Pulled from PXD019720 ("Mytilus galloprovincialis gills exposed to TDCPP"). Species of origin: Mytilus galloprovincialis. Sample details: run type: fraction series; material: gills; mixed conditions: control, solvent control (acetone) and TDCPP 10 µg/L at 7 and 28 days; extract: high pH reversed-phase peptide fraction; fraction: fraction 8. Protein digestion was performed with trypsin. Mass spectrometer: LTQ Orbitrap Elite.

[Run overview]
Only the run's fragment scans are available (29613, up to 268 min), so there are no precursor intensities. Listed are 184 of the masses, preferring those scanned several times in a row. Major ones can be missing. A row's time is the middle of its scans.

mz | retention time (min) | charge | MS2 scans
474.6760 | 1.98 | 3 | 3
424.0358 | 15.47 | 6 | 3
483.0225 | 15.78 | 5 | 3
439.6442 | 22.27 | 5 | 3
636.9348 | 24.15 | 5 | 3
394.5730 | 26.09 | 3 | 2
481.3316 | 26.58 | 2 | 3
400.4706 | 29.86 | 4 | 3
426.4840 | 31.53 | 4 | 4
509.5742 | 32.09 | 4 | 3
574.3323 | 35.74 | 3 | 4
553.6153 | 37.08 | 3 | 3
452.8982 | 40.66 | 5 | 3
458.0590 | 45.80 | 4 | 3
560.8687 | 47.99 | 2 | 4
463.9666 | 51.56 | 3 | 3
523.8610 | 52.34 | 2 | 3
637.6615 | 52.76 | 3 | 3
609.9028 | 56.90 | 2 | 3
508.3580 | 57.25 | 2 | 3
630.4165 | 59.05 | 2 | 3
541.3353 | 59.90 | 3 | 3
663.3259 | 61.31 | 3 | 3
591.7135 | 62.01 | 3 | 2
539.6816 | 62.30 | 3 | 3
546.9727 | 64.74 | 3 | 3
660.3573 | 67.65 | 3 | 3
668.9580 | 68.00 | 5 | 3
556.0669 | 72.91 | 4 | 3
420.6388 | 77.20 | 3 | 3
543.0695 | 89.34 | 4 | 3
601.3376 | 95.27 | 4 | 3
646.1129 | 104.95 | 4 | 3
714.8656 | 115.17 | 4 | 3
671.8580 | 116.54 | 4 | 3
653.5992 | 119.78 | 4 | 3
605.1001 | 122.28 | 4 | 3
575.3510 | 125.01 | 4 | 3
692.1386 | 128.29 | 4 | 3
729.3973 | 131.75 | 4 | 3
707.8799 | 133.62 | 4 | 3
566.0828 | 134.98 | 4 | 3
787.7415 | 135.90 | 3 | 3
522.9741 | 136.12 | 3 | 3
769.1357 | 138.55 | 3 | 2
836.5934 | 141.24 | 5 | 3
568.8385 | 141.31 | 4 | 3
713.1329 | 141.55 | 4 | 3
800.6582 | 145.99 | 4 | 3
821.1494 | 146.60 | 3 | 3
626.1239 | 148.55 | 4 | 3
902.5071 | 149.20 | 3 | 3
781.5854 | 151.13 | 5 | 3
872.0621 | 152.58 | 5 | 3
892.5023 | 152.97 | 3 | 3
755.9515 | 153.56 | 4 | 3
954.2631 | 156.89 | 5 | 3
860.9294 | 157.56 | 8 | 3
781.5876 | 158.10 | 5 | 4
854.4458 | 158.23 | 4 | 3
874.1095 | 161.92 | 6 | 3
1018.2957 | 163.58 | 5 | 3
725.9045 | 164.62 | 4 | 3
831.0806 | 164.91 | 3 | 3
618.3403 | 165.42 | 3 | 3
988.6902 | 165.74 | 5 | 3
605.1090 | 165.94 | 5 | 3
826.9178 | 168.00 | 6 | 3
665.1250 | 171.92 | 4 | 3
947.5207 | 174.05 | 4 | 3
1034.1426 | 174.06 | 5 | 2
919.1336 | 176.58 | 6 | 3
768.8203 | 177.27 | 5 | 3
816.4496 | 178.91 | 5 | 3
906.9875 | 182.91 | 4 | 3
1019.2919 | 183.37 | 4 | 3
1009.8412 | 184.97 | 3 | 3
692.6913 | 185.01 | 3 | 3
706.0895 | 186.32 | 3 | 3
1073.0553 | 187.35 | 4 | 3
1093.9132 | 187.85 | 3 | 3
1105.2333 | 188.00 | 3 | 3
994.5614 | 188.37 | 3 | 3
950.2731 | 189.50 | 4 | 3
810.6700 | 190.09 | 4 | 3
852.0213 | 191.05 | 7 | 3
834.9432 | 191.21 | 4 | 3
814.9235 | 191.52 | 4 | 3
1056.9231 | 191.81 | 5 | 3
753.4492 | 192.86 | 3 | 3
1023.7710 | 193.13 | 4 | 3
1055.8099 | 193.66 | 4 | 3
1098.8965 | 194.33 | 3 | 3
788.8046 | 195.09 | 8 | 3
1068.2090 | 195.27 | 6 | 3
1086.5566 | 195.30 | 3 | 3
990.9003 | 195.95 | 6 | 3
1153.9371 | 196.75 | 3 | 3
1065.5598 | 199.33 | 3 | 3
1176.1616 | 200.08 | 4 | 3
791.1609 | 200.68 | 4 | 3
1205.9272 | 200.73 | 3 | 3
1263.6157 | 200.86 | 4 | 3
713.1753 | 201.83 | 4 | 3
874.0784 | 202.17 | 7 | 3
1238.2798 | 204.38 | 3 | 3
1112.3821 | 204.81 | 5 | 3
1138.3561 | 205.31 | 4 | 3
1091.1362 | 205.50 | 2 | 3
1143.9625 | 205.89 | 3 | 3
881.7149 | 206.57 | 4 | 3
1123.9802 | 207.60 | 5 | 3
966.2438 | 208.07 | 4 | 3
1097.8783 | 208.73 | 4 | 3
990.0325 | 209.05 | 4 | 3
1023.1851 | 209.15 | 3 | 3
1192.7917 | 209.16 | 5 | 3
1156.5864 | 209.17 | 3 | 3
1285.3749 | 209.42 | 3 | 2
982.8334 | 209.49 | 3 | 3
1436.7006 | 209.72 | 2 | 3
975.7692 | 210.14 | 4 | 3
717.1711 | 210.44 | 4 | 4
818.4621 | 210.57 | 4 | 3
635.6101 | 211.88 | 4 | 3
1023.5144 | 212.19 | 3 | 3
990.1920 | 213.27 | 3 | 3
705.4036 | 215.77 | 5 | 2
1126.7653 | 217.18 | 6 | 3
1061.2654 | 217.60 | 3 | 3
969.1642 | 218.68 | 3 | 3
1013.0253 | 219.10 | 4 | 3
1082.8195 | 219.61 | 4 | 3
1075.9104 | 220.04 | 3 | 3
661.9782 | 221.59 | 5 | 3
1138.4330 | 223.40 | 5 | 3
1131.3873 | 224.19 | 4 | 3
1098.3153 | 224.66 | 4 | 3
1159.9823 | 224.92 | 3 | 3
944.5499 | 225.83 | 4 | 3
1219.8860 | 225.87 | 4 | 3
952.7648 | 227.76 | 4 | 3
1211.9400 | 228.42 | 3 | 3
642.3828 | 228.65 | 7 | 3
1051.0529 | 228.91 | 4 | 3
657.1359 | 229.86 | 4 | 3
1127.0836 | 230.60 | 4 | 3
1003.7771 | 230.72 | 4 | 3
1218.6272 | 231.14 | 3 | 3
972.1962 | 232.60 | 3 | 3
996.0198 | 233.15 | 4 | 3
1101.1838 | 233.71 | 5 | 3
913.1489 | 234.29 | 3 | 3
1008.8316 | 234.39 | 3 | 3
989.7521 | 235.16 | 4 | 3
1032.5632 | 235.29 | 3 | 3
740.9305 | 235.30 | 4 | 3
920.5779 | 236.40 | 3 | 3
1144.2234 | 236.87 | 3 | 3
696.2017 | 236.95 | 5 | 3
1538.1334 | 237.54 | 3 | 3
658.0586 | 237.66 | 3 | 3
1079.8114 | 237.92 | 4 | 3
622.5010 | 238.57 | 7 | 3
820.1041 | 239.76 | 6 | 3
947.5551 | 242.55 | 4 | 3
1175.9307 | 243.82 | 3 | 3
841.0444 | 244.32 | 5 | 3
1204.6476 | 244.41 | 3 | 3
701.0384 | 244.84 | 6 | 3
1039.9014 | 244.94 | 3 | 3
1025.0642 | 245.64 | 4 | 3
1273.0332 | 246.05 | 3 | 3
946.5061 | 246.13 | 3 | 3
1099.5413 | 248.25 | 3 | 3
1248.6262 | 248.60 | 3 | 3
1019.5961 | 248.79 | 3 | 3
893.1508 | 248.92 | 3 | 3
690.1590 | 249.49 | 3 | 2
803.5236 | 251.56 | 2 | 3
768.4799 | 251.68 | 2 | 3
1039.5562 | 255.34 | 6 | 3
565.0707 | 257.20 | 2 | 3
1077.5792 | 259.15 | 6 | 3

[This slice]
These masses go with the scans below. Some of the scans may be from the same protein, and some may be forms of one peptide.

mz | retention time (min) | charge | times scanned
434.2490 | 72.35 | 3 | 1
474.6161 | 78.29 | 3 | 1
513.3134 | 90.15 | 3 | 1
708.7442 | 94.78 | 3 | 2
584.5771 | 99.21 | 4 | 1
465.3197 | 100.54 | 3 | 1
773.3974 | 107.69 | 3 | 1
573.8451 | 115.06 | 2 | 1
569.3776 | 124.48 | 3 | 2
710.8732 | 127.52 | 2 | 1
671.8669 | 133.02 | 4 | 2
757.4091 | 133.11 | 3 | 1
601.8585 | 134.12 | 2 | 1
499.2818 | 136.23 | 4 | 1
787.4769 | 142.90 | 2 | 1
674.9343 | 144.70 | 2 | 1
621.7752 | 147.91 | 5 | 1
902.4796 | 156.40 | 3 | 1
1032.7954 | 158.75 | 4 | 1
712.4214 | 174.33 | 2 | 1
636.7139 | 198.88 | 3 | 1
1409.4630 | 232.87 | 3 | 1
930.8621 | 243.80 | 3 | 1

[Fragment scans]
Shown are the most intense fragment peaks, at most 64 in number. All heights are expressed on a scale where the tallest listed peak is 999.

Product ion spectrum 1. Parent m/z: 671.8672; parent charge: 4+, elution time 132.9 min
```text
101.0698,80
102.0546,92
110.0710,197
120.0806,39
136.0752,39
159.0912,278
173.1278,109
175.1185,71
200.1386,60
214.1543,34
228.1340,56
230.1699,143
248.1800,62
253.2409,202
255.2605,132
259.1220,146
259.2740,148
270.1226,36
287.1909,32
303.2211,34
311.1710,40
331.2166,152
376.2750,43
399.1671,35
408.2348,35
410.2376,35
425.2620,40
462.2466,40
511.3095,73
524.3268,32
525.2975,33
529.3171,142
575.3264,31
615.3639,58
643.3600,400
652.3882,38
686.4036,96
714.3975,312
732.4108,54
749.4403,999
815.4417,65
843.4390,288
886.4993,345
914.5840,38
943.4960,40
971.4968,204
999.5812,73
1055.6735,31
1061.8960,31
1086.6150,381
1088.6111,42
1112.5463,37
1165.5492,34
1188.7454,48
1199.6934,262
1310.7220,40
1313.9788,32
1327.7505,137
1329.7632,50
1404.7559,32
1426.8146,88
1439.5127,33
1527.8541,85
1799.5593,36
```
Marked peaks: 175.1185 y1 | 425.2620 y3 | 524.3268 y4 | 652.3882 y5 | 749.4403 y6 | 886.4993 y7 | 999.5812 y8 | 1086.6150 y9 | 1199.6934 y10 | 1327.7505 y11 | 1426.8146 y12 | 331.2166 b1 | 529.3171 b3 | 643.3600 b4 | 714.3975 b5 | 843.4390 b6 | 971.4968 b7 | 408.2348 y3-NH3 | 732.4108 y6-NH3 | 1310.7220 y11-NH3 | 511.3095 b3-H2O | 303.2211 a1 | 615.3639 a4 | 686.4036 a5 | 815.4417 a6 | 943.4960 a7 | 200.1386 int. VQ-CO | 228.1340 int. VQ | 462.2466 int. HPQV | 575.3264 int. PQVHL | 101.0698 immonium Q | 102.0546 immonium E | 110.0710 immonium H | 159.0912 immonium W | 230.1699 cleaved tag
Proposed sequence: (+229.16)-TPTNAEQWTVQLSIHPQVHLR, probability 0.99
Protein: Fascin (MGAL_10B027908, A0A8B6FU64)

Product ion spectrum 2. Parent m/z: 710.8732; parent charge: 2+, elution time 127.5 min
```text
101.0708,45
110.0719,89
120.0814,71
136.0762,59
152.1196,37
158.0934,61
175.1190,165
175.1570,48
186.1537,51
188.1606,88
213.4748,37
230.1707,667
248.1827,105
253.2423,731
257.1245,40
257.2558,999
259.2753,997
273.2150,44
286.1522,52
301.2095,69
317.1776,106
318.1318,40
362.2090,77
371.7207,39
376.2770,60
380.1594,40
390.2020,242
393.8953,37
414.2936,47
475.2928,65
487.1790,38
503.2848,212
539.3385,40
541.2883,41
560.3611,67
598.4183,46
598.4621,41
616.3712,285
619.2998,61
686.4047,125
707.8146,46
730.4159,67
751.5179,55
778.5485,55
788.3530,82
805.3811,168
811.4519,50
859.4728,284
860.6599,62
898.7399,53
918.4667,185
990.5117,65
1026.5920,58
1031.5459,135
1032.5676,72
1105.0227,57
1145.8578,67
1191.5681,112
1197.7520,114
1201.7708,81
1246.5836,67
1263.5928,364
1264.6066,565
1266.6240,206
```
Marked peaks: 175.1190 y1 | 619.2998 y5 | 805.3811 y6 | 918.4667 y7 | 1031.5459 y8 | 390.2020 b1 | 503.2848 b2 | 616.3712 b3 | 859.4728 b5 | 990.5117 b6 | 158.0934 y1-NH3 | 286.1522 y2-NH3 | 788.3530 y6-NH3 | 362.2090 a1 | 475.2928 a2 | 101.0708 immonium Q | 230.1707 cleaved tag
Proposed sequence: (+229.16)-C(+57.02)IIWGMQQR, probability 0.99
Protein: ATP-citrate synthase (MGAL_10B008351, A0A8B6DV70)

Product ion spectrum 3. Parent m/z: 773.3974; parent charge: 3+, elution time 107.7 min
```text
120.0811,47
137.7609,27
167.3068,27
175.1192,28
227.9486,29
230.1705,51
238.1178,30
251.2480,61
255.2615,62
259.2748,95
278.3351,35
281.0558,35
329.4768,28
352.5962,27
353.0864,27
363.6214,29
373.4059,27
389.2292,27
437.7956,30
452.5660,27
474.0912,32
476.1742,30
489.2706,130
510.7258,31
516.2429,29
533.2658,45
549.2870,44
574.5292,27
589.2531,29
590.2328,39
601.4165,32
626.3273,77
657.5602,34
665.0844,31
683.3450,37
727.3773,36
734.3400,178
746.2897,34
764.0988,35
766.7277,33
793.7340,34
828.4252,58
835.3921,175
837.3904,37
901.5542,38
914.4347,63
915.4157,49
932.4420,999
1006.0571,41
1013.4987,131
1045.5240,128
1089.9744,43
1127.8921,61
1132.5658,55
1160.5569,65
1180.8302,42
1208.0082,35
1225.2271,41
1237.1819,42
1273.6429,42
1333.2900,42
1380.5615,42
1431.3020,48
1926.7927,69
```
Marked peaks: 175.1192 y1 | 533.2658 y5 | 734.3400 y8 | 835.3921 y9 | 932.4420 y10 | 1045.5240 y11 | 489.2706 b2 | 626.3273 b3 | 727.3773 b4 | 828.4252 b5 | 1013.4987 b7 | 1160.5569 b8 | 1273.6429 b9 | 516.2429 y5-NH3 | 914.4347 y10-H2O | 915.4157 y10-NH3 | 120.0811 immonium F | 230.1705 cleaved tag
Proposed sequence: (+229.16)-QMHTTANFLLPTGGSPSSSR, probability 0.99
Protein: ATP-citrate synthase (MGAL_10B008351, A0A8B6DV70)

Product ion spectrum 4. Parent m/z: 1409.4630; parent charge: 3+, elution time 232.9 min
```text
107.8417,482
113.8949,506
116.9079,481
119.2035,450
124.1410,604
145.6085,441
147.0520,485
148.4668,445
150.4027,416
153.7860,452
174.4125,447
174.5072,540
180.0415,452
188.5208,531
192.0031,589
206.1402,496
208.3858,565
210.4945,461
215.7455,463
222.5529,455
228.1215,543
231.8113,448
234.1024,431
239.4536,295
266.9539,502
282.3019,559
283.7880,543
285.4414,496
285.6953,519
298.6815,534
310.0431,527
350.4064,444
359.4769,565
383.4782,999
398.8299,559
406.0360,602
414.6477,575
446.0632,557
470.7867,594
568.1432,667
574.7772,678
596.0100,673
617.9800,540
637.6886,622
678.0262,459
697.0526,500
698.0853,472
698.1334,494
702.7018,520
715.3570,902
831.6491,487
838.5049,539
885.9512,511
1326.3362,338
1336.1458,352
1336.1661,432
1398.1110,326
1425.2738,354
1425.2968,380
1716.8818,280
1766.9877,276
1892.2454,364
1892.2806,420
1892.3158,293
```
Marked peaks: no assignments
Proposed sequence: unknown

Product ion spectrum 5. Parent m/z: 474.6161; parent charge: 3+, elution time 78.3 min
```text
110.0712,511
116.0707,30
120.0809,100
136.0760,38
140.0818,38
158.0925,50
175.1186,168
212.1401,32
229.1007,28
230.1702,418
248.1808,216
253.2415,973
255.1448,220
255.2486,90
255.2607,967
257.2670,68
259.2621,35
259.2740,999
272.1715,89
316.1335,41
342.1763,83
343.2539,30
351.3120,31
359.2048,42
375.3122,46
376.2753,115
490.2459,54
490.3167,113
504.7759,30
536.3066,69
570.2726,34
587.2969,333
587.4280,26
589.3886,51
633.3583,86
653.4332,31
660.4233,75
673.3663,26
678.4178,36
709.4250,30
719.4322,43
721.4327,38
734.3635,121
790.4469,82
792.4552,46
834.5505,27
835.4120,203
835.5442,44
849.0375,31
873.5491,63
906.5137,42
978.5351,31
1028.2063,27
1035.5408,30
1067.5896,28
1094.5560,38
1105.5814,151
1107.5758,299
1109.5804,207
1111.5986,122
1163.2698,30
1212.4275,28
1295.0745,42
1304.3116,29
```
Marked peaks: 175.1186 y1 | 272.1715 y2 | 359.2048 y3 | 490.2459 y4 | 587.2969 y5 | 734.3635 y6 | 835.4120 y7 | 587.4280 b1 | 835.5442 b3 | 158.0925 y1-NH3 | 255.1448 y2-NH3 | 342.1763 y3-NH3 | 570.2726 y5-NH3 | 120.0809 immonium F | 230.1702 cleaved tag
Proposed sequence: (+229.16)-K(+229.16)TFPMSPR, probability 0.99
Protein: Tektin (MGAL_10B026084, A0A8B6GHQ1)

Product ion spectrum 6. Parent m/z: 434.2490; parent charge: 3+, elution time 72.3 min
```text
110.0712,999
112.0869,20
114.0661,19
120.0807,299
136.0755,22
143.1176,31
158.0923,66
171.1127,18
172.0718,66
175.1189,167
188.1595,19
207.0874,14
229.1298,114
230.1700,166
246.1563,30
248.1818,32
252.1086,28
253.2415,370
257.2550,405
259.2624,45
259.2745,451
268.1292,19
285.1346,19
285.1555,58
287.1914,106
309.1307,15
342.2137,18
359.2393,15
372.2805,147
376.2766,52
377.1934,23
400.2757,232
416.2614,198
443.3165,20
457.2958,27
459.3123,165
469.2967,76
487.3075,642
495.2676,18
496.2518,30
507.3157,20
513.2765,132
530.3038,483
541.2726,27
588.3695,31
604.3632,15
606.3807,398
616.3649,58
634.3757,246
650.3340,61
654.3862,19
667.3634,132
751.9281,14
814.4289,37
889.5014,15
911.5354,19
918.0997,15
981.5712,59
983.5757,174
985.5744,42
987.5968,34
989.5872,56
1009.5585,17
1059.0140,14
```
Marked peaks: 175.1189 y1 | 246.1563 y2 | 359.2393 y3 | 416.2614 y4 | 530.3038 y5 | 667.3634 y6 | 814.4289 y7 | 287.1914 b1 | 400.2757 b2 | 487.3075 b3 | 634.3757 b4 | 158.0923 y1-NH3 | 229.1298 y2-NH3 | 342.2137 y3-NH3 | 513.2765 y5-NH3 | 650.3340 y6-NH3 | 469.2967 b3-H2O | 616.3649 b4-H2O | 372.2805 a2 | 459.3123 a3 | 606.3807 a4 | 143.1176 int. GI-CO | 171.1127 int. GI | 172.0718 int. NG | 252.1086 int. HN | 285.1346 int. FH | 285.1555 int. NGI | 309.1307 int. HNG | 110.0712 immonium H | 112.0869 immonium R-NH3 | 120.0807 immonium F | 230.1700 cleaved tag
Proposed sequence: (+229.16)-GLSFHNGIAR, probability 0.99
Protein: Tektin (MGAL_10B026084, A0A8B6GHQ1)

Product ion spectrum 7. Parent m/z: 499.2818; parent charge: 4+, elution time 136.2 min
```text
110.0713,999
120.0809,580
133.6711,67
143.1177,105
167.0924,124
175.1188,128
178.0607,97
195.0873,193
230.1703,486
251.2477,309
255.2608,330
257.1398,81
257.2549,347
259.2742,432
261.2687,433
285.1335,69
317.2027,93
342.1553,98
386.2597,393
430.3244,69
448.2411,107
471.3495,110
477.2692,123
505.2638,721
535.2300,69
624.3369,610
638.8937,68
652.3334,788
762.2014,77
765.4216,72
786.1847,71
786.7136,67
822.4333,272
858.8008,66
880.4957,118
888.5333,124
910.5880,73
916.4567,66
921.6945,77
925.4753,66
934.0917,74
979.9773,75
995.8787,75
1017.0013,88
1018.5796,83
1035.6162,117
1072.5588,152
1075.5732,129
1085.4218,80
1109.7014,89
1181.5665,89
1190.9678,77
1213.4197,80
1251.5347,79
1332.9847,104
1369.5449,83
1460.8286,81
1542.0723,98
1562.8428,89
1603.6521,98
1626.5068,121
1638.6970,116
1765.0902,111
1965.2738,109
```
Marked peaks: 175.1188 y1 | 888.5333 y5 | 1035.6162 y6 | 317.2027 b1 | 448.2411 b2 | 505.2638 b3 | 652.3334 b4 | 765.4216 b5 | 822.4333 b6 | 1018.5796 y6-NH3 | 477.2692 a3 | 624.3369 a4 | 342.1553 int. GHF | 110.0713 immonium H | 120.0809 immonium F | 230.1703 cleaved tag
Proposed sequence: (+229.16)-SMGFIGHFLDQK(+229.16)R, probability 0.99
Protein: ATP-citrate synthase (MGAL_10B008351, A0A8B6DV70)

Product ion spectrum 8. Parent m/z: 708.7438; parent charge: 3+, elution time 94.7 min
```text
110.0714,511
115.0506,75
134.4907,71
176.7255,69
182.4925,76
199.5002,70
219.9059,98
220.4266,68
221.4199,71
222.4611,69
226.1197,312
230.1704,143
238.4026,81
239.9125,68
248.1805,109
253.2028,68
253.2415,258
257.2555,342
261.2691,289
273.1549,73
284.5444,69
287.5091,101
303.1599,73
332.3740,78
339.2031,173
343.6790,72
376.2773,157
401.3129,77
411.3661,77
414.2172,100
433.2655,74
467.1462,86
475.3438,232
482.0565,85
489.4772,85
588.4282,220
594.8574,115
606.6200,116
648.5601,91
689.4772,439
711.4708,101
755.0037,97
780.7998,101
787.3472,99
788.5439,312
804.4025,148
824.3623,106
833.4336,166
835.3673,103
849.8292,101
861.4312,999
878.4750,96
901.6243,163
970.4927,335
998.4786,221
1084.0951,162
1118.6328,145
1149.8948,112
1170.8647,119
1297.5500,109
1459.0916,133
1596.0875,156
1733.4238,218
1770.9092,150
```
Marked peaks: 376.2773 y1 | 475.3438 y2 | 588.4282 y3 | 689.4772 y4 | 788.5439 y5 | 901.6243 y6 | 804.4025 b8 | 861.4312 b9 | 998.4786 b10 | 833.4336 a9 | 970.4927 a10 | 339.2031 int. PQI | 110.0714 immonium H | 230.1704 cleaved tag
Proposed sequence: (+229.16)-AGGGSSGTGHPQIVTLVK(+229.16), probability 0.99
Protein: Host cell factor (MGAL_10B074220, A0A8B6BJ44)

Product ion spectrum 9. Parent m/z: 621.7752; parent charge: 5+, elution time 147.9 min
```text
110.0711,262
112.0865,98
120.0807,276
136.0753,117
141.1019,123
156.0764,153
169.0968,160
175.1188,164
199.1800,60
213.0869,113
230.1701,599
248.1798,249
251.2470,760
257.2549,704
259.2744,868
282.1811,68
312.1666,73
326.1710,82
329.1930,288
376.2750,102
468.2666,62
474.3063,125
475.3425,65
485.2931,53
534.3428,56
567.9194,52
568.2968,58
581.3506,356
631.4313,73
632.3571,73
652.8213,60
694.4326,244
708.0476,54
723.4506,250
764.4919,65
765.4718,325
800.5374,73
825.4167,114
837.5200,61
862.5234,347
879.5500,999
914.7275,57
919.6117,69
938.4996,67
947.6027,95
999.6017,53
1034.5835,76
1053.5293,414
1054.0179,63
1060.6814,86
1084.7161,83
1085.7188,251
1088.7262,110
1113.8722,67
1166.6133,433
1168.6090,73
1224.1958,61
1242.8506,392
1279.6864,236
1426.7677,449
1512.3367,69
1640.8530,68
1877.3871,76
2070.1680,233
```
Marked peaks: 175.1188 y1 | 329.1930 y3 | 485.2931 y4 | 879.5500 y8 | 800.5374 b3 | 947.6027 b4 | 474.3063 b4^2 | 1060.6814 b5 | 999.6017 b14^2 | 312.1666 y3-NH3 | 468.2666 y4-NH3 | 581.3506 y5-NH3 | 694.4326 y6-NH3 | 765.4718 y7-NH3 | 862.5234 y8-NH3 | 919.6117 a4 | 282.1811 int. PAI | 326.1710 int. PDI | 112.0865 immonium R-NH3 | 120.0807 immonium F | 230.1701 cleaved tag
Proposed sequence: (+229.16)-K(+229.16)NVFIIGATNRPDIIDPAILRPGR, probability 0.90
Protein: Transitional endoplasmic reticulum ATPase (MGAL_10B073396, A0A8B6DJV9)

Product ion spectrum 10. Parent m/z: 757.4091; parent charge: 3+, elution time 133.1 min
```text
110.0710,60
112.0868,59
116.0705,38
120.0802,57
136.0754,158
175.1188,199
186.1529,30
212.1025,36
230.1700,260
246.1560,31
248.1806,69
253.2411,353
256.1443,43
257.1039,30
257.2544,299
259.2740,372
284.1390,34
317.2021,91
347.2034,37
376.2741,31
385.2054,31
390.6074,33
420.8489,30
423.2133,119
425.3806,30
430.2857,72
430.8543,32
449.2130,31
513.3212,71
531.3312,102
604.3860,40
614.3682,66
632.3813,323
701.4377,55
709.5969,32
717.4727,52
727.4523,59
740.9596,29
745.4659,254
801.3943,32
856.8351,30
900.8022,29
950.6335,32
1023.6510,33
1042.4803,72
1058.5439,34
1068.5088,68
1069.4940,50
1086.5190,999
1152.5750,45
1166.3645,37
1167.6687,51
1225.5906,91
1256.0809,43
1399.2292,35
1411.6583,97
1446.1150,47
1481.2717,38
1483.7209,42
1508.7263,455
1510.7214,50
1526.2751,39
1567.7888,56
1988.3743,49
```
Marked peaks: 175.1188 y1 | 246.1560 y2 | 347.2034 y3 | 801.3943 y6 | 1086.5190 y9 | 317.2021 b1 | 430.2857 b2 | 531.3312 b3 | 632.3813 b4 | 745.4659 b5 | 1068.5088 y9-H2O | 1069.4940 y9-NH3 | 1225.5906 y10-NH3 | 1508.7263 y12-NH3 | 513.3212 b3-H2O | 614.3682 b4-H2O | 727.4523 b5-H2O | 1167.6687 b8-NH3 | 604.3860 a4 | 717.4727 a5 | 256.1443 int. PW-CO | 284.1390 int. PW | 112.0868 immonium R-NH3 | 136.0754 immonium Y | 230.1700 cleaved tag
Proposed sequence: (+229.16)-SLTTLPWRPSTYYQTAR, probability 0.99
Protein: Tektin (MGAL_10B026084, A0A8B6GHQ1)

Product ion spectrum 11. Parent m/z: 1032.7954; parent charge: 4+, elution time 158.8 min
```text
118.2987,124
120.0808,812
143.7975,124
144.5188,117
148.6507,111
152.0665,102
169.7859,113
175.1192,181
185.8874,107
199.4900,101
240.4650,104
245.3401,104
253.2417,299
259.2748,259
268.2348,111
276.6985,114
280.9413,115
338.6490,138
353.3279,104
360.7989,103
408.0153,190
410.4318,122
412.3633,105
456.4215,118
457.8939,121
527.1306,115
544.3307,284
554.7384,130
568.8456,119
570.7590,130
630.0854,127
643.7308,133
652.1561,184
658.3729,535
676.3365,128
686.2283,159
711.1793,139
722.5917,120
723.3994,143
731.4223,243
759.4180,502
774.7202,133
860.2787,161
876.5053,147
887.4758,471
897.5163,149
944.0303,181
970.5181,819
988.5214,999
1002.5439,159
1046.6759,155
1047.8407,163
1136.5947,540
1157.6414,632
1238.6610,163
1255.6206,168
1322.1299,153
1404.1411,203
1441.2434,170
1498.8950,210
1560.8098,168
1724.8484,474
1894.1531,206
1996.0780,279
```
Marked peaks: 175.1192 y1 | 1157.6414 y10 | 544.3307 b4 | 658.3729 b5 | 759.4180 b6 | 887.4758 b7 | 988.5214 b8 | 876.5053 y8-NH3 | 970.5181 b8-H2O | 731.4223 a6 | 120.0808 immonium F
Proposed sequence: (+229.16)-LGGSNTQTFLPSISTMQASYK(+229.16)ANDTYPAPSPLRR, probability 0.60
Protein: Tektin (MGAL_10B026084, A0A8B6GHQ1), if the peptide is right

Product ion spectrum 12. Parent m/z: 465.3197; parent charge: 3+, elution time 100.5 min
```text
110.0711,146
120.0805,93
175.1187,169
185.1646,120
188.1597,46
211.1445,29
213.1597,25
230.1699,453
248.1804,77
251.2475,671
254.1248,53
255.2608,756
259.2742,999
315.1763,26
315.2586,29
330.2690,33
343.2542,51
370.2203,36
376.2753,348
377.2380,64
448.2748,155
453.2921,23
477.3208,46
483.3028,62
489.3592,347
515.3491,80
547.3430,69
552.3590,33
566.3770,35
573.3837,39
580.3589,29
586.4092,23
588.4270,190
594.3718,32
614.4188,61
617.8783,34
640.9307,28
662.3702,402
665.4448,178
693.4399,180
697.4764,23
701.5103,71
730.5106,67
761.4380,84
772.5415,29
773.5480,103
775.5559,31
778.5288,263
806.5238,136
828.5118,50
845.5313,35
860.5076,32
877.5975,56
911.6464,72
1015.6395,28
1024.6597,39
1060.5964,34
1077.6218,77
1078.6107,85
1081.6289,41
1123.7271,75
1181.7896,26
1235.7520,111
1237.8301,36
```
Marked peaks: 376.2753 y1 | 489.3592 y2 | 588.4270 y3 | 701.5103 y4 | 911.6464 y6 | 1181.7896 y8 | 640.9307 y9^2 | 213.1597 b2 | 483.3028 b4 | 580.3589 b5 | 693.4399 b6 | 806.5238 b7 | 185.1646 a2 | 552.3590 a5 | 665.4448 a6 | 778.5288 a7 | 697.4764 precursor^2 | 370.2203 int. VNR | 230.1699 cleaved tag
Proposed sequence: IVNRPLLVLK(+229.16), probability 0.99
Protein: Fascin (MGAL_10B027908, A0A8B6FU64)

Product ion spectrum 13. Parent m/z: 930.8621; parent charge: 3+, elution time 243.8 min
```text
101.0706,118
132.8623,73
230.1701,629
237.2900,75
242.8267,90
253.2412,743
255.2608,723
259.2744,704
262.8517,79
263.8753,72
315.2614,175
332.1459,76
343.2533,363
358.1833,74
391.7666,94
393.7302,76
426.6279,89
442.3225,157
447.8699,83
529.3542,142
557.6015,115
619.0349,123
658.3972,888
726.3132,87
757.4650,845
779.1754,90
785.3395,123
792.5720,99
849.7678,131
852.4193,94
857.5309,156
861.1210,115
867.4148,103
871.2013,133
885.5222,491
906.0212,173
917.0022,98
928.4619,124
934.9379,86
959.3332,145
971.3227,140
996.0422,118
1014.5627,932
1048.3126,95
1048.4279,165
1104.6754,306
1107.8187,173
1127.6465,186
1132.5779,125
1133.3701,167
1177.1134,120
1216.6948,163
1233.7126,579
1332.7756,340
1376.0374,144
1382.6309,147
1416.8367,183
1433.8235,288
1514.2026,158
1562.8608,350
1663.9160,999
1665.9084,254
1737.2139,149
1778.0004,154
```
Marked peaks: 1104.6754 y7 | 1233.7126 y8 | 1332.7756 y9 | 1433.8235 y10 | 1562.8608 y11 | 1663.9160 y12 | 343.2533 b1 | 442.3225 b2 | 529.3542 b3 | 658.3972 b4 | 757.4650 b5 | 885.5222 b6 | 1014.5627 b7 | 1127.6465 b8 | 1216.6948 y8-NH3 | 315.2614 a1 | 857.5309 a6 | 332.1459 int. TET | 101.0706 immonium Q | 230.1701 cleaved tag
Proposed sequence: (+229.16)-LVSEVQEITETVESLQMK(+229.16)LR, probability 0.99
Protein: Tektin (MGAL_10B026084, A0A8B6GHQ1)

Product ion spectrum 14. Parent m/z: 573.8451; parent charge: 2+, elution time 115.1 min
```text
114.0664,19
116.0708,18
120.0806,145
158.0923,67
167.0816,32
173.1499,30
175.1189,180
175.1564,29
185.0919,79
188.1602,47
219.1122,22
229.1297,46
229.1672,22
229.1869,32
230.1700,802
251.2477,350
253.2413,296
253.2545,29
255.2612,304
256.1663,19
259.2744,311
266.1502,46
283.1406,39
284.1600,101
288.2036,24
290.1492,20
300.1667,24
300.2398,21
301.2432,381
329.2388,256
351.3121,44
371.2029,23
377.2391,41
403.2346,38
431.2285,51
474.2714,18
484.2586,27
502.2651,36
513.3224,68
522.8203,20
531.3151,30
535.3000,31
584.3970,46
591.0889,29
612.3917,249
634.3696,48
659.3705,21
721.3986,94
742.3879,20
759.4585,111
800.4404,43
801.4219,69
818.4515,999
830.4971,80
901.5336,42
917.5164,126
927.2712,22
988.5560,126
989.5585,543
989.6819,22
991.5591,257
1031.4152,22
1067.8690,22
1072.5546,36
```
Marked peaks: 175.1189 y1 | 535.3000 y5 | 634.3696 y6 | 721.3986 y7 | 818.4515 y8 | 329.2388 b1 | 513.3224 b3 | 612.3917 b4 | 759.4585 b5 | 830.4971 b6 | 901.5336 b7 | 158.0923 y1-NH3 | 229.1297 y2-NH3 | 300.1667 y3-NH3 | 371.2029 y4-NH3 | 800.4404 y8-H2O | 801.4219 y8-NH3 | 301.2432 a1 | 584.3970 a4 | 167.0816 int. PS-H2O | 185.0919 int. PS | 219.1122 int. FA | 266.1502 int. PSV-H2O | 284.1600 int. PSV | 290.1492 int. FAA | 431.2285 int. PSVF | 502.2651 int. PSVFA | 120.0806 immonium F | 230.1700 cleaved tag
Proposed sequence: (+229.16)-VPSVFAAAR, probability 0.99
Protein: Tektin (MGAL_10B026084, A0A8B6GHQ1)

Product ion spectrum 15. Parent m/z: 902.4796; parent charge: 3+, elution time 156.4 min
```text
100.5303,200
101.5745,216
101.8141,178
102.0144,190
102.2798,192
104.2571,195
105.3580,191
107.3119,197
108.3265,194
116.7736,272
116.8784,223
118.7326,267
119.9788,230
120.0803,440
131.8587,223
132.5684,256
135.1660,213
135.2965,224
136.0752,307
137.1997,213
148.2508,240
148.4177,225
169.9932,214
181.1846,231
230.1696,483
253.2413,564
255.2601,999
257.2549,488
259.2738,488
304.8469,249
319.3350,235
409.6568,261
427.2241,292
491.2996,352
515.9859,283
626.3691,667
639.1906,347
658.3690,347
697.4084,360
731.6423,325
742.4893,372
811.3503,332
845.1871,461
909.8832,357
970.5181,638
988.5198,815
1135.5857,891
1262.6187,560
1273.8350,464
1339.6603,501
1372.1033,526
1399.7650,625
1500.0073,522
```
Marked peaks: 626.3691 y3 | 697.4084 y4 | 658.3690 b5 | 988.5198 b8 | 1135.5857 b9 | 970.5181 b8-H2O | 120.0803 immonium F | 136.0752 immonium Y | 230.1696 cleaved tag
Proposed sequence: (+229.16)-LGGSNTQTFLPSISTM(+15.99)QASYK(+229.16), probability 0.90
Protein: Tektin (MGAL_10B026084, A0A8B6GHQ1)

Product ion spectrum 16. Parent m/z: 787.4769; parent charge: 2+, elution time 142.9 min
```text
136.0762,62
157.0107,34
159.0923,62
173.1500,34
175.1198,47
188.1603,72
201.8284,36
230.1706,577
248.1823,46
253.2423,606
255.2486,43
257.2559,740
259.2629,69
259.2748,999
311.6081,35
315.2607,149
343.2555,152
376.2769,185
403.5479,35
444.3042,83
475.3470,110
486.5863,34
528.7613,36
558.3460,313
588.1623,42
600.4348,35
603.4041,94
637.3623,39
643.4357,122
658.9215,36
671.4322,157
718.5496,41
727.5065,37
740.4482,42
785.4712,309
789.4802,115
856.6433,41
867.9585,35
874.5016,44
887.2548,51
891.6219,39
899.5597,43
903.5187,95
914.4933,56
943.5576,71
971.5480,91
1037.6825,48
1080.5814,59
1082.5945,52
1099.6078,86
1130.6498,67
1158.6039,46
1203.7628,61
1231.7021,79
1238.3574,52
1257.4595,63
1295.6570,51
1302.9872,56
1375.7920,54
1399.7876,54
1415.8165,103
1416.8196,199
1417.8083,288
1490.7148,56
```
Marked peaks: 376.2769 y1 | 475.3470 y2 | 603.4041 y3 | 789.4802 y4 | 903.5187 y5 | 1130.6498 y7 | 1231.7021 y8 | 343.2555 b1 | 444.3042 b2 | 558.3460 b3 | 671.4322 b4 | 785.4712 b5 | 971.5480 b6 | 1099.6078 b7 | 1082.5945 b7-NH3 | 315.2607 a1 | 643.4357 a4 | 943.5576 a6 | 159.0923 immonium W | 230.1706 cleaved tag
Proposed sequence: (+229.16)-LTNINWQVK(+229.16), probability 0.99
Protein: LKD-rich protein-1 (A0A0K0YB29)

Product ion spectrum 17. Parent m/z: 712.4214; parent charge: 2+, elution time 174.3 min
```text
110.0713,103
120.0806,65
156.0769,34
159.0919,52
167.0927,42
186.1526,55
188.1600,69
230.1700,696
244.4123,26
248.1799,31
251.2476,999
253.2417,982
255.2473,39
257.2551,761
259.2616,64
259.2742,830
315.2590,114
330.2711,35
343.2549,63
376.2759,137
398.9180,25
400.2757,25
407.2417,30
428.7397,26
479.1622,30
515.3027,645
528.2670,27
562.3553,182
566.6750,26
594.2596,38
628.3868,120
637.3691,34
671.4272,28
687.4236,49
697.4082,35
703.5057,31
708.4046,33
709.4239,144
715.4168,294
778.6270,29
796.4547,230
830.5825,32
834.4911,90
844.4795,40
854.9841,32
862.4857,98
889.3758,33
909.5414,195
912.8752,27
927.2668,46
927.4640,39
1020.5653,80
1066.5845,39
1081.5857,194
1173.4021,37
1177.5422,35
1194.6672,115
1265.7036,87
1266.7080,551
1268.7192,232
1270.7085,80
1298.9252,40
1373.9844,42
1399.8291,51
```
Marked peaks: 376.2759 y1 | 562.3553 y2 | 709.4239 y3 | 796.4547 y4 | 909.5414 y5 | 1081.5857 y7 | 343.2549 b1 | 400.2757 b2 | 515.3027 b3 | 628.3868 b4 | 715.4168 b5 | 862.4857 b6 | 697.4082 b5-H2O | 844.4795 b6-H2O | 315.2590 a1 | 687.4236 a5 | 834.4911 a6 | 120.0806 immonium F | 159.0919 immonium W | 230.1700 cleaved tag
Proposed sequence: (+229.16)-IGDISFWK(+229.16), probability 0.99
Protein: Tektin (MGAL_10B026084, A0A8B6GHQ1)

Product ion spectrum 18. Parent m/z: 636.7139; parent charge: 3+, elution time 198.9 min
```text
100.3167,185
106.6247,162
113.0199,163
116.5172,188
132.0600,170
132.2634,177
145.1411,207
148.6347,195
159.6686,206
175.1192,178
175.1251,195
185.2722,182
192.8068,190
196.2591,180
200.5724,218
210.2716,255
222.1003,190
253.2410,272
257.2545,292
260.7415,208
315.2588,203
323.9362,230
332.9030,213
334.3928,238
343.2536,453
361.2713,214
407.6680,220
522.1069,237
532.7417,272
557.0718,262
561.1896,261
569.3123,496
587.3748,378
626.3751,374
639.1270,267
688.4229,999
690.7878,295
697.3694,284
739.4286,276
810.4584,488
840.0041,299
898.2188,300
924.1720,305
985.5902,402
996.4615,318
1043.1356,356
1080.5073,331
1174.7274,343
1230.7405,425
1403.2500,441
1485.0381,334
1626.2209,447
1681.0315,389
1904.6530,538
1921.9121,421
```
Marked peaks: 175.1192 y1 | 569.3123 y5 | 697.3694 y6 | 810.4584 y7 | 343.2536 b1 | 587.3748 b3 | 688.4229 b4 | 985.5902 b7 | 315.2588 a1
Proposed sequence: (+229.16)-LPFTPISLLQGISHR, probability 0.99
Protein: Calcium load-activated calcium channel (MGAL_10B007166, A0A8B6GC52)

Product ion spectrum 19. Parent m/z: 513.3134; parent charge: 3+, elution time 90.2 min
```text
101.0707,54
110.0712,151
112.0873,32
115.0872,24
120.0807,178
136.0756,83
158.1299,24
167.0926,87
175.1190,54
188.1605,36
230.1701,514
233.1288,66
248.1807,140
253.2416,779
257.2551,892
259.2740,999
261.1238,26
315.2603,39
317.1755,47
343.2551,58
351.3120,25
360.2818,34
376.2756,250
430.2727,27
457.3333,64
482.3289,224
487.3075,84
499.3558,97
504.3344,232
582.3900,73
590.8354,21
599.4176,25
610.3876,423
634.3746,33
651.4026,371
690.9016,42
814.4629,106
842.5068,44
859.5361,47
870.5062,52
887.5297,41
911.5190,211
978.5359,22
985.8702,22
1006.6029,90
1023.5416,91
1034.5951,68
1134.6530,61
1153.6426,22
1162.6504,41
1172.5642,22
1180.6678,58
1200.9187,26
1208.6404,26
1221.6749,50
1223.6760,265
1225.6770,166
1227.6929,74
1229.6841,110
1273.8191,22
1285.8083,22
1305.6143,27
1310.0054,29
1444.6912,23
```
Marked peaks: 376.2756 y1 | 504.3344 y2 | 651.4026 y3 | 814.4629 y4 | 911.5190 y5 | 343.2551 b1 | 499.3558 b2 | 887.5297 b5 | 1034.5951 b6 | 1162.6504 b7 | 487.3075 y2-NH3 | 634.3746 y3-NH3 | 482.3289 b2-NH3 | 610.3876 b3-NH3 | 870.5062 b5-NH3 | 315.2603 a1 | 599.4176 a3 | 859.5361 a5 | 1006.6029 a6 | 101.0707 immonium Q | 112.0873 immonium R-NH3 | 120.0807 immonium F | 136.0756 immonium Y | 230.1701 cleaved tag
Proposed sequence: (+229.16)-LRQPYFQK(+229.16), probability 0.99
Protein: Template-activating factor I (MGAL_10B048940, A0A8B6HGW7)

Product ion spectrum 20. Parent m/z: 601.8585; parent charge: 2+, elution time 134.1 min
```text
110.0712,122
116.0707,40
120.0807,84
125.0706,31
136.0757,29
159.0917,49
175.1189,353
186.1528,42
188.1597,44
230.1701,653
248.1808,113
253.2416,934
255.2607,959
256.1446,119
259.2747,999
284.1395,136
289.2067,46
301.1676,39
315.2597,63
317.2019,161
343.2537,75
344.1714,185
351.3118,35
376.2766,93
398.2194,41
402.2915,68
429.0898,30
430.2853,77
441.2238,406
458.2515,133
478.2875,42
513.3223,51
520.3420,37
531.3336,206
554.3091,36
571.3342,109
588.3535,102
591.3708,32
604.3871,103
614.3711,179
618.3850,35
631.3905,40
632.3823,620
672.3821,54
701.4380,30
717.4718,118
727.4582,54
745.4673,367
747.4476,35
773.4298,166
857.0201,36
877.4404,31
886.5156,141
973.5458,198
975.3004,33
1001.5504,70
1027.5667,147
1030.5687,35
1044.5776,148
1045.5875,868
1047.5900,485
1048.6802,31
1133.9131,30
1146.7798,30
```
Relative to scan 10, the neutral mass is about 1067.50 Da lighter. Shared peaks include that scan's b1, b2, b3, b4, b5 and y1.
Marked peaks: 175.1189 y1 | 458.2515 y3 | 571.3342 y4 | 672.3821 y5 | 773.4298 y6 | 886.5156 y7 | 317.2019 b1 | 430.2853 b2 | 531.3336 b3 | 632.3823 b4 | 745.4673 b5 | 344.1714 y2-NH3 | 441.2238 y3-NH3 | 554.3091 y4-NH3 | 513.3223 b3-H2O | 614.3711 b4-H2O | 727.4582 b5-H2O | 289.2067 a1 | 402.2915 a2 | 604.3871 a4 | 717.4718 a5 | 159.0917 immonium W | 230.1701 cleaved tag
Proposed sequence: (+229.16)-SLTTLPWR, probability 0.99
Protein: Tektin (MGAL_10B026084, A0A8B6GHQ1)

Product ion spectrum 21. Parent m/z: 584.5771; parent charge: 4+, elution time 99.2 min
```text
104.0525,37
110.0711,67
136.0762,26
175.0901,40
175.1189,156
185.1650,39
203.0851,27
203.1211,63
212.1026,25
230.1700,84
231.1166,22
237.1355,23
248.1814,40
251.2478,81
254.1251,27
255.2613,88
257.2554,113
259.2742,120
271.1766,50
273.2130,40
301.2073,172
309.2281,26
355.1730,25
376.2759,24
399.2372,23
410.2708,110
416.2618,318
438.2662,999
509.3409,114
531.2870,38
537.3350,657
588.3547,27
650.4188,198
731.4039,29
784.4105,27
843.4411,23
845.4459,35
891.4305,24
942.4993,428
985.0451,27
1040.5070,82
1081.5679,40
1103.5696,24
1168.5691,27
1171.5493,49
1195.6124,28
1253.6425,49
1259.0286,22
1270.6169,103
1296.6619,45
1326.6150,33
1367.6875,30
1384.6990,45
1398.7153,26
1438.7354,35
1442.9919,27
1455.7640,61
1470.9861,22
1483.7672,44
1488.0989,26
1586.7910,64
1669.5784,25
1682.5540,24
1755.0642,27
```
Marked peaks: 175.1189 y1 | 416.2618 y4 | 531.2870 y5 | 731.4039 y7 | 845.4459 y8 | 942.4993 y9 | 1455.7640 y14 | 843.4411 y16^2 | 301.2073 b1 | 438.2662 b2 | 537.3350 b3 | 650.4188 b4 | 271.1766 y2-NH3 | 399.2372 y4-NH3 | 1081.5679 y10-NH3 | 1195.6124 y11-NH3 | 1296.6619 y12-NH3 | 1438.7354 y14-NH3 | 273.2130 a1 | 410.2708 a2 | 509.3409 a3 | 175.0901 int. MA-CO | 203.0851 int. MA | 203.1211 int. VM-CO | 212.1026 int. PN | 231.1166 int. VM | 237.1355 int. HV | 104.0525 immonium M | 110.0711 immonium H | 230.1700 cleaved tag
Proposed sequence: (+229.16)-AHVIVMAATNRPNSIDGALR, probability 0.99
Protein: Transitional endoplasmic reticulum ATPase (MGAL_10B073396, A0A8B6DJV9)

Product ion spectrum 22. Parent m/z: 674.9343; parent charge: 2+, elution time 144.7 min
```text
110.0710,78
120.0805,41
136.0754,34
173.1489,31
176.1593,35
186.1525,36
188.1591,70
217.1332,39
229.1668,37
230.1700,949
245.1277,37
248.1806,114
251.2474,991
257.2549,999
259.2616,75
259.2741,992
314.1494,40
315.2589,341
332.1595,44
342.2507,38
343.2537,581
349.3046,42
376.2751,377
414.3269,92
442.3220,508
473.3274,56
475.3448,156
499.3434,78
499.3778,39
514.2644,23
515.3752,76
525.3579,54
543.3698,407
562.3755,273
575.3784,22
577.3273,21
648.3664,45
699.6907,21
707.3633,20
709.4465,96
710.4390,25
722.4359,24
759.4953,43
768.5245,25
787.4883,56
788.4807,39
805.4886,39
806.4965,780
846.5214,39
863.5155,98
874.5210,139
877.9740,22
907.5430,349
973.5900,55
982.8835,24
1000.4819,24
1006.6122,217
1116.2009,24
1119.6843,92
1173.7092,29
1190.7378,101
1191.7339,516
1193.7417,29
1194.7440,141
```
Marked peaks: 376.2751 y1 | 475.3448 y2 | 562.3755 y3 | 709.4465 y4 | 806.4965 y5 | 907.5430 y6 | 1006.6122 y7 | 343.2537 b1 | 442.3220 b2 | 543.3698 b3 | 787.4883 b5 | 874.5210 b6 | 973.5900 b7 | 788.4807 y5-H2O | 525.3579 b3-H2O | 315.2589 a1 | 414.3269 a2 | 515.3752 a3 | 759.4953 a5 | 846.5214 a6 | 217.1332 int. PF-CO | 245.1277 int. PF | 314.1494 int. PFS-H2O | 332.1595 int. PFS | 120.0805 immonium F | 230.1700 cleaved tag
Proposed sequence: (+229.16)-LVTPFSVK(+229.16), probability 0.99
Protein: Dolichyl-diphosphooligosaccharide--protein glycosyltransferase subunit 1 (MGAL_10B066712, A0A8B6DCU4)

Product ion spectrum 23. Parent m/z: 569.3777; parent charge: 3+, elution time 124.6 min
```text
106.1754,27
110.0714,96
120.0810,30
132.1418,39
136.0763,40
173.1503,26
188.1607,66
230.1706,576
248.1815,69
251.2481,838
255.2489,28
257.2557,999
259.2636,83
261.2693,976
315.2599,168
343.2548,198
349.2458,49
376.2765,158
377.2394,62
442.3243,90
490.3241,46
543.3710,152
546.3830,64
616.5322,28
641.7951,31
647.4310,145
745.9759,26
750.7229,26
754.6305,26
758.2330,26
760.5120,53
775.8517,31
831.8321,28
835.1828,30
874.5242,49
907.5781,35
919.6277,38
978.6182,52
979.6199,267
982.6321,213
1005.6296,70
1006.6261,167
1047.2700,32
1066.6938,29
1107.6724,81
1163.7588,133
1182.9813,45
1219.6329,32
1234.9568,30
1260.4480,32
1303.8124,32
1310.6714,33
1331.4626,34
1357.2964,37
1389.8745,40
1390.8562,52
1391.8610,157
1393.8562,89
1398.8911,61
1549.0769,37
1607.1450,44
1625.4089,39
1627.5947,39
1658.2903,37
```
Compared with scan 22, the neutral mass is about 357.26 Da heavier. The peaks in common include that scan's b1, b2, b3, b6 and y1. Shifted by that mass: that scan's y3 to 919.6277 (y4 here), y5 to 1163.7588 (y6 here).
Marked peaks: 376.2765 y1 | 919.6277 y4 | 1163.7588 y6 | 343.2548 b1 | 442.3243 b2 | 543.3710 b3 | 874.5242 b6 | 315.2599 a1 | 120.0810 immonium F | 230.1706 cleaved tag
Proposed sequence: (+229.16)-LVTPFSVK(+229.16)K(+229.16), probability 0.90
Protein: Dolichyl-diphosphooligosaccharide--protein glycosyltransferase subunit 1 (MGAL_10B066712, A0A8B6DCU4)

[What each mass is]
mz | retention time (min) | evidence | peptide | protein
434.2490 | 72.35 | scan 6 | (+229.16)-GLSFHNGIAR | Tektin (A0A8B6GHQ1)
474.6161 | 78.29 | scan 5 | (+229.16)-K(+229.16)TFPMSPR | Tektin (A0A8B6GHQ1)
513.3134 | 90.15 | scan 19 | (+229.16)-LRQPYFQK(+229.16) | Template-activating factor I (A0A8B6HGW7)
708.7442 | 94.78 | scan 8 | (+229.16)-AGGGSSGTGHPQIVTLVK(+229.16) | Host cell factor (A0A8B6BJ44)
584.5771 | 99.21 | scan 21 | (+229.16)-AHVIVMAATNRPNSIDGALR | Transitional endoplasmic reticulum ATPase (A0A8B6DJV9)
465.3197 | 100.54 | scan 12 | IVNRPLLVLK(+229.16) | Fascin (A0A8B6FU64)
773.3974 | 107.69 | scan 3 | (+229.16)-QMHTTANFLLPTGGSPSSSR | ATP-citrate synthase (A0A8B6DV70)
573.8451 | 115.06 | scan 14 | (+229.16)-VPSVFAAAR | Tektin (A0A8B6GHQ1)
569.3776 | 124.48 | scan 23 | (+229.16)-LVTPFSVK(+229.16)K(+229.16) | Dolichyl-diphosphooligosaccharide--protein glycosyltransferase subunit 1 (A0A8B6DCU4)
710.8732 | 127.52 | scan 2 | (+229.16)-C(+57.02)IIWGMQQR | ATP-citrate synthase (A0A8B6DV70)
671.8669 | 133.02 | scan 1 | (+229.16)-TPTNAEQWTVQLSIHPQVHLR | Fascin (A0A8B6FU64)
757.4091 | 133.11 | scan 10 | (+229.16)-SLTTLPWRPSTYYQTAR | Tektin (A0A8B6GHQ1)
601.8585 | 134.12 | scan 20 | (+229.16)-SLTTLPWR | Tektin (A0A8B6GHQ1)
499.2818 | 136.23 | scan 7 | (+229.16)-SMGFIGHFLDQK(+229.16)R | ATP-citrate synthase (A0A8B6DV70)
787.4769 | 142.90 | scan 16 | (+229.16)-LTNINWQVK(+229.16) | LKD-rich protein-1 (A0A0K0YB29)
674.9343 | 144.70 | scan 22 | (+229.16)-LVTPFSVK(+229.16) | Dolichyl-diphosphooligosaccharide--protein glycosyltransferase subunit 1 (A0A8B6DCU4)
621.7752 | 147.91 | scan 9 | (+229.16)-K(+229.16)NVFIIGATNRPDIIDPAILRPGR | Transitional endoplasmic reticulum ATPase (A0A8B6DJV9)
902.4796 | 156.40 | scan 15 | (+229.16)-LGGSNTQTFLPSISTM(+15.99)QASYK(+229.16) | Tektin (A0A8B6GHQ1)
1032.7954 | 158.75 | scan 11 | (+229.16)-LGGSNTQTFLPSISTMQASYK(+229.16)ANDTYPAPSPLRR (uncertain) | Tektin (A0A8B6GHQ1), if the peptide is right
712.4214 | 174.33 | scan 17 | (+229.16)-IGDISFWK(+229.16) | Tektin (A0A8B6GHQ1)
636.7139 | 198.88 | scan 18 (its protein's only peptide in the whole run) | (+229.16)-LPFTPISLLQGISHR | Calcium load-activated calcium channel (A0A8B6GC52) (rests on one peptide)
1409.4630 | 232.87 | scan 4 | unassigned | -
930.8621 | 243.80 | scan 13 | (+229.16)-LVSEVQEITETVESLQMK(+229.16)LR | Tektin (A0A8B6GHQ1)

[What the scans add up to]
- Scans 1 and 12: 2 peptides of Fascin (MGAL_10B027908, A0A8B6FU64). These scans cover residues 129-149 and 385-394 of its 502 residues.
- Scans 2, 3 and 7: 3 peptides of ATP-citrate synthase (MGAL_10B008351, A0A8B6DV70). These scans cover residues 426-445, 485-493 and 1052-1064 of its 1095 residues.
- Scans 5, 6, 10, 13, 14, 15, 17 and 20: 8 peptides of Tektin (MGAL_10B026084, A0A8B6GHQ1). These scans cover residues 52-72, 86-102, 131-139, 202-209, 332-341, 472-491 and 530-537 of its 541 residues. Scan 11 may belong here too.
- Scans 9 and 21: 2 peptides of Transitional endoplasmic reticulum ATPase (MGAL_10B073396, A0A8B6DJV9). These scans cover residues 280-299 and 556-579 of its 745 residues.
- Scans 22 and 23: 2 peptides of Dolichyl-diphosphooligosaccharide--protein glycosyltransferase subunit 1 (MGAL_10B066712, A0A8B6DCU4). These scans cover residues 79-87 of its 303 residues.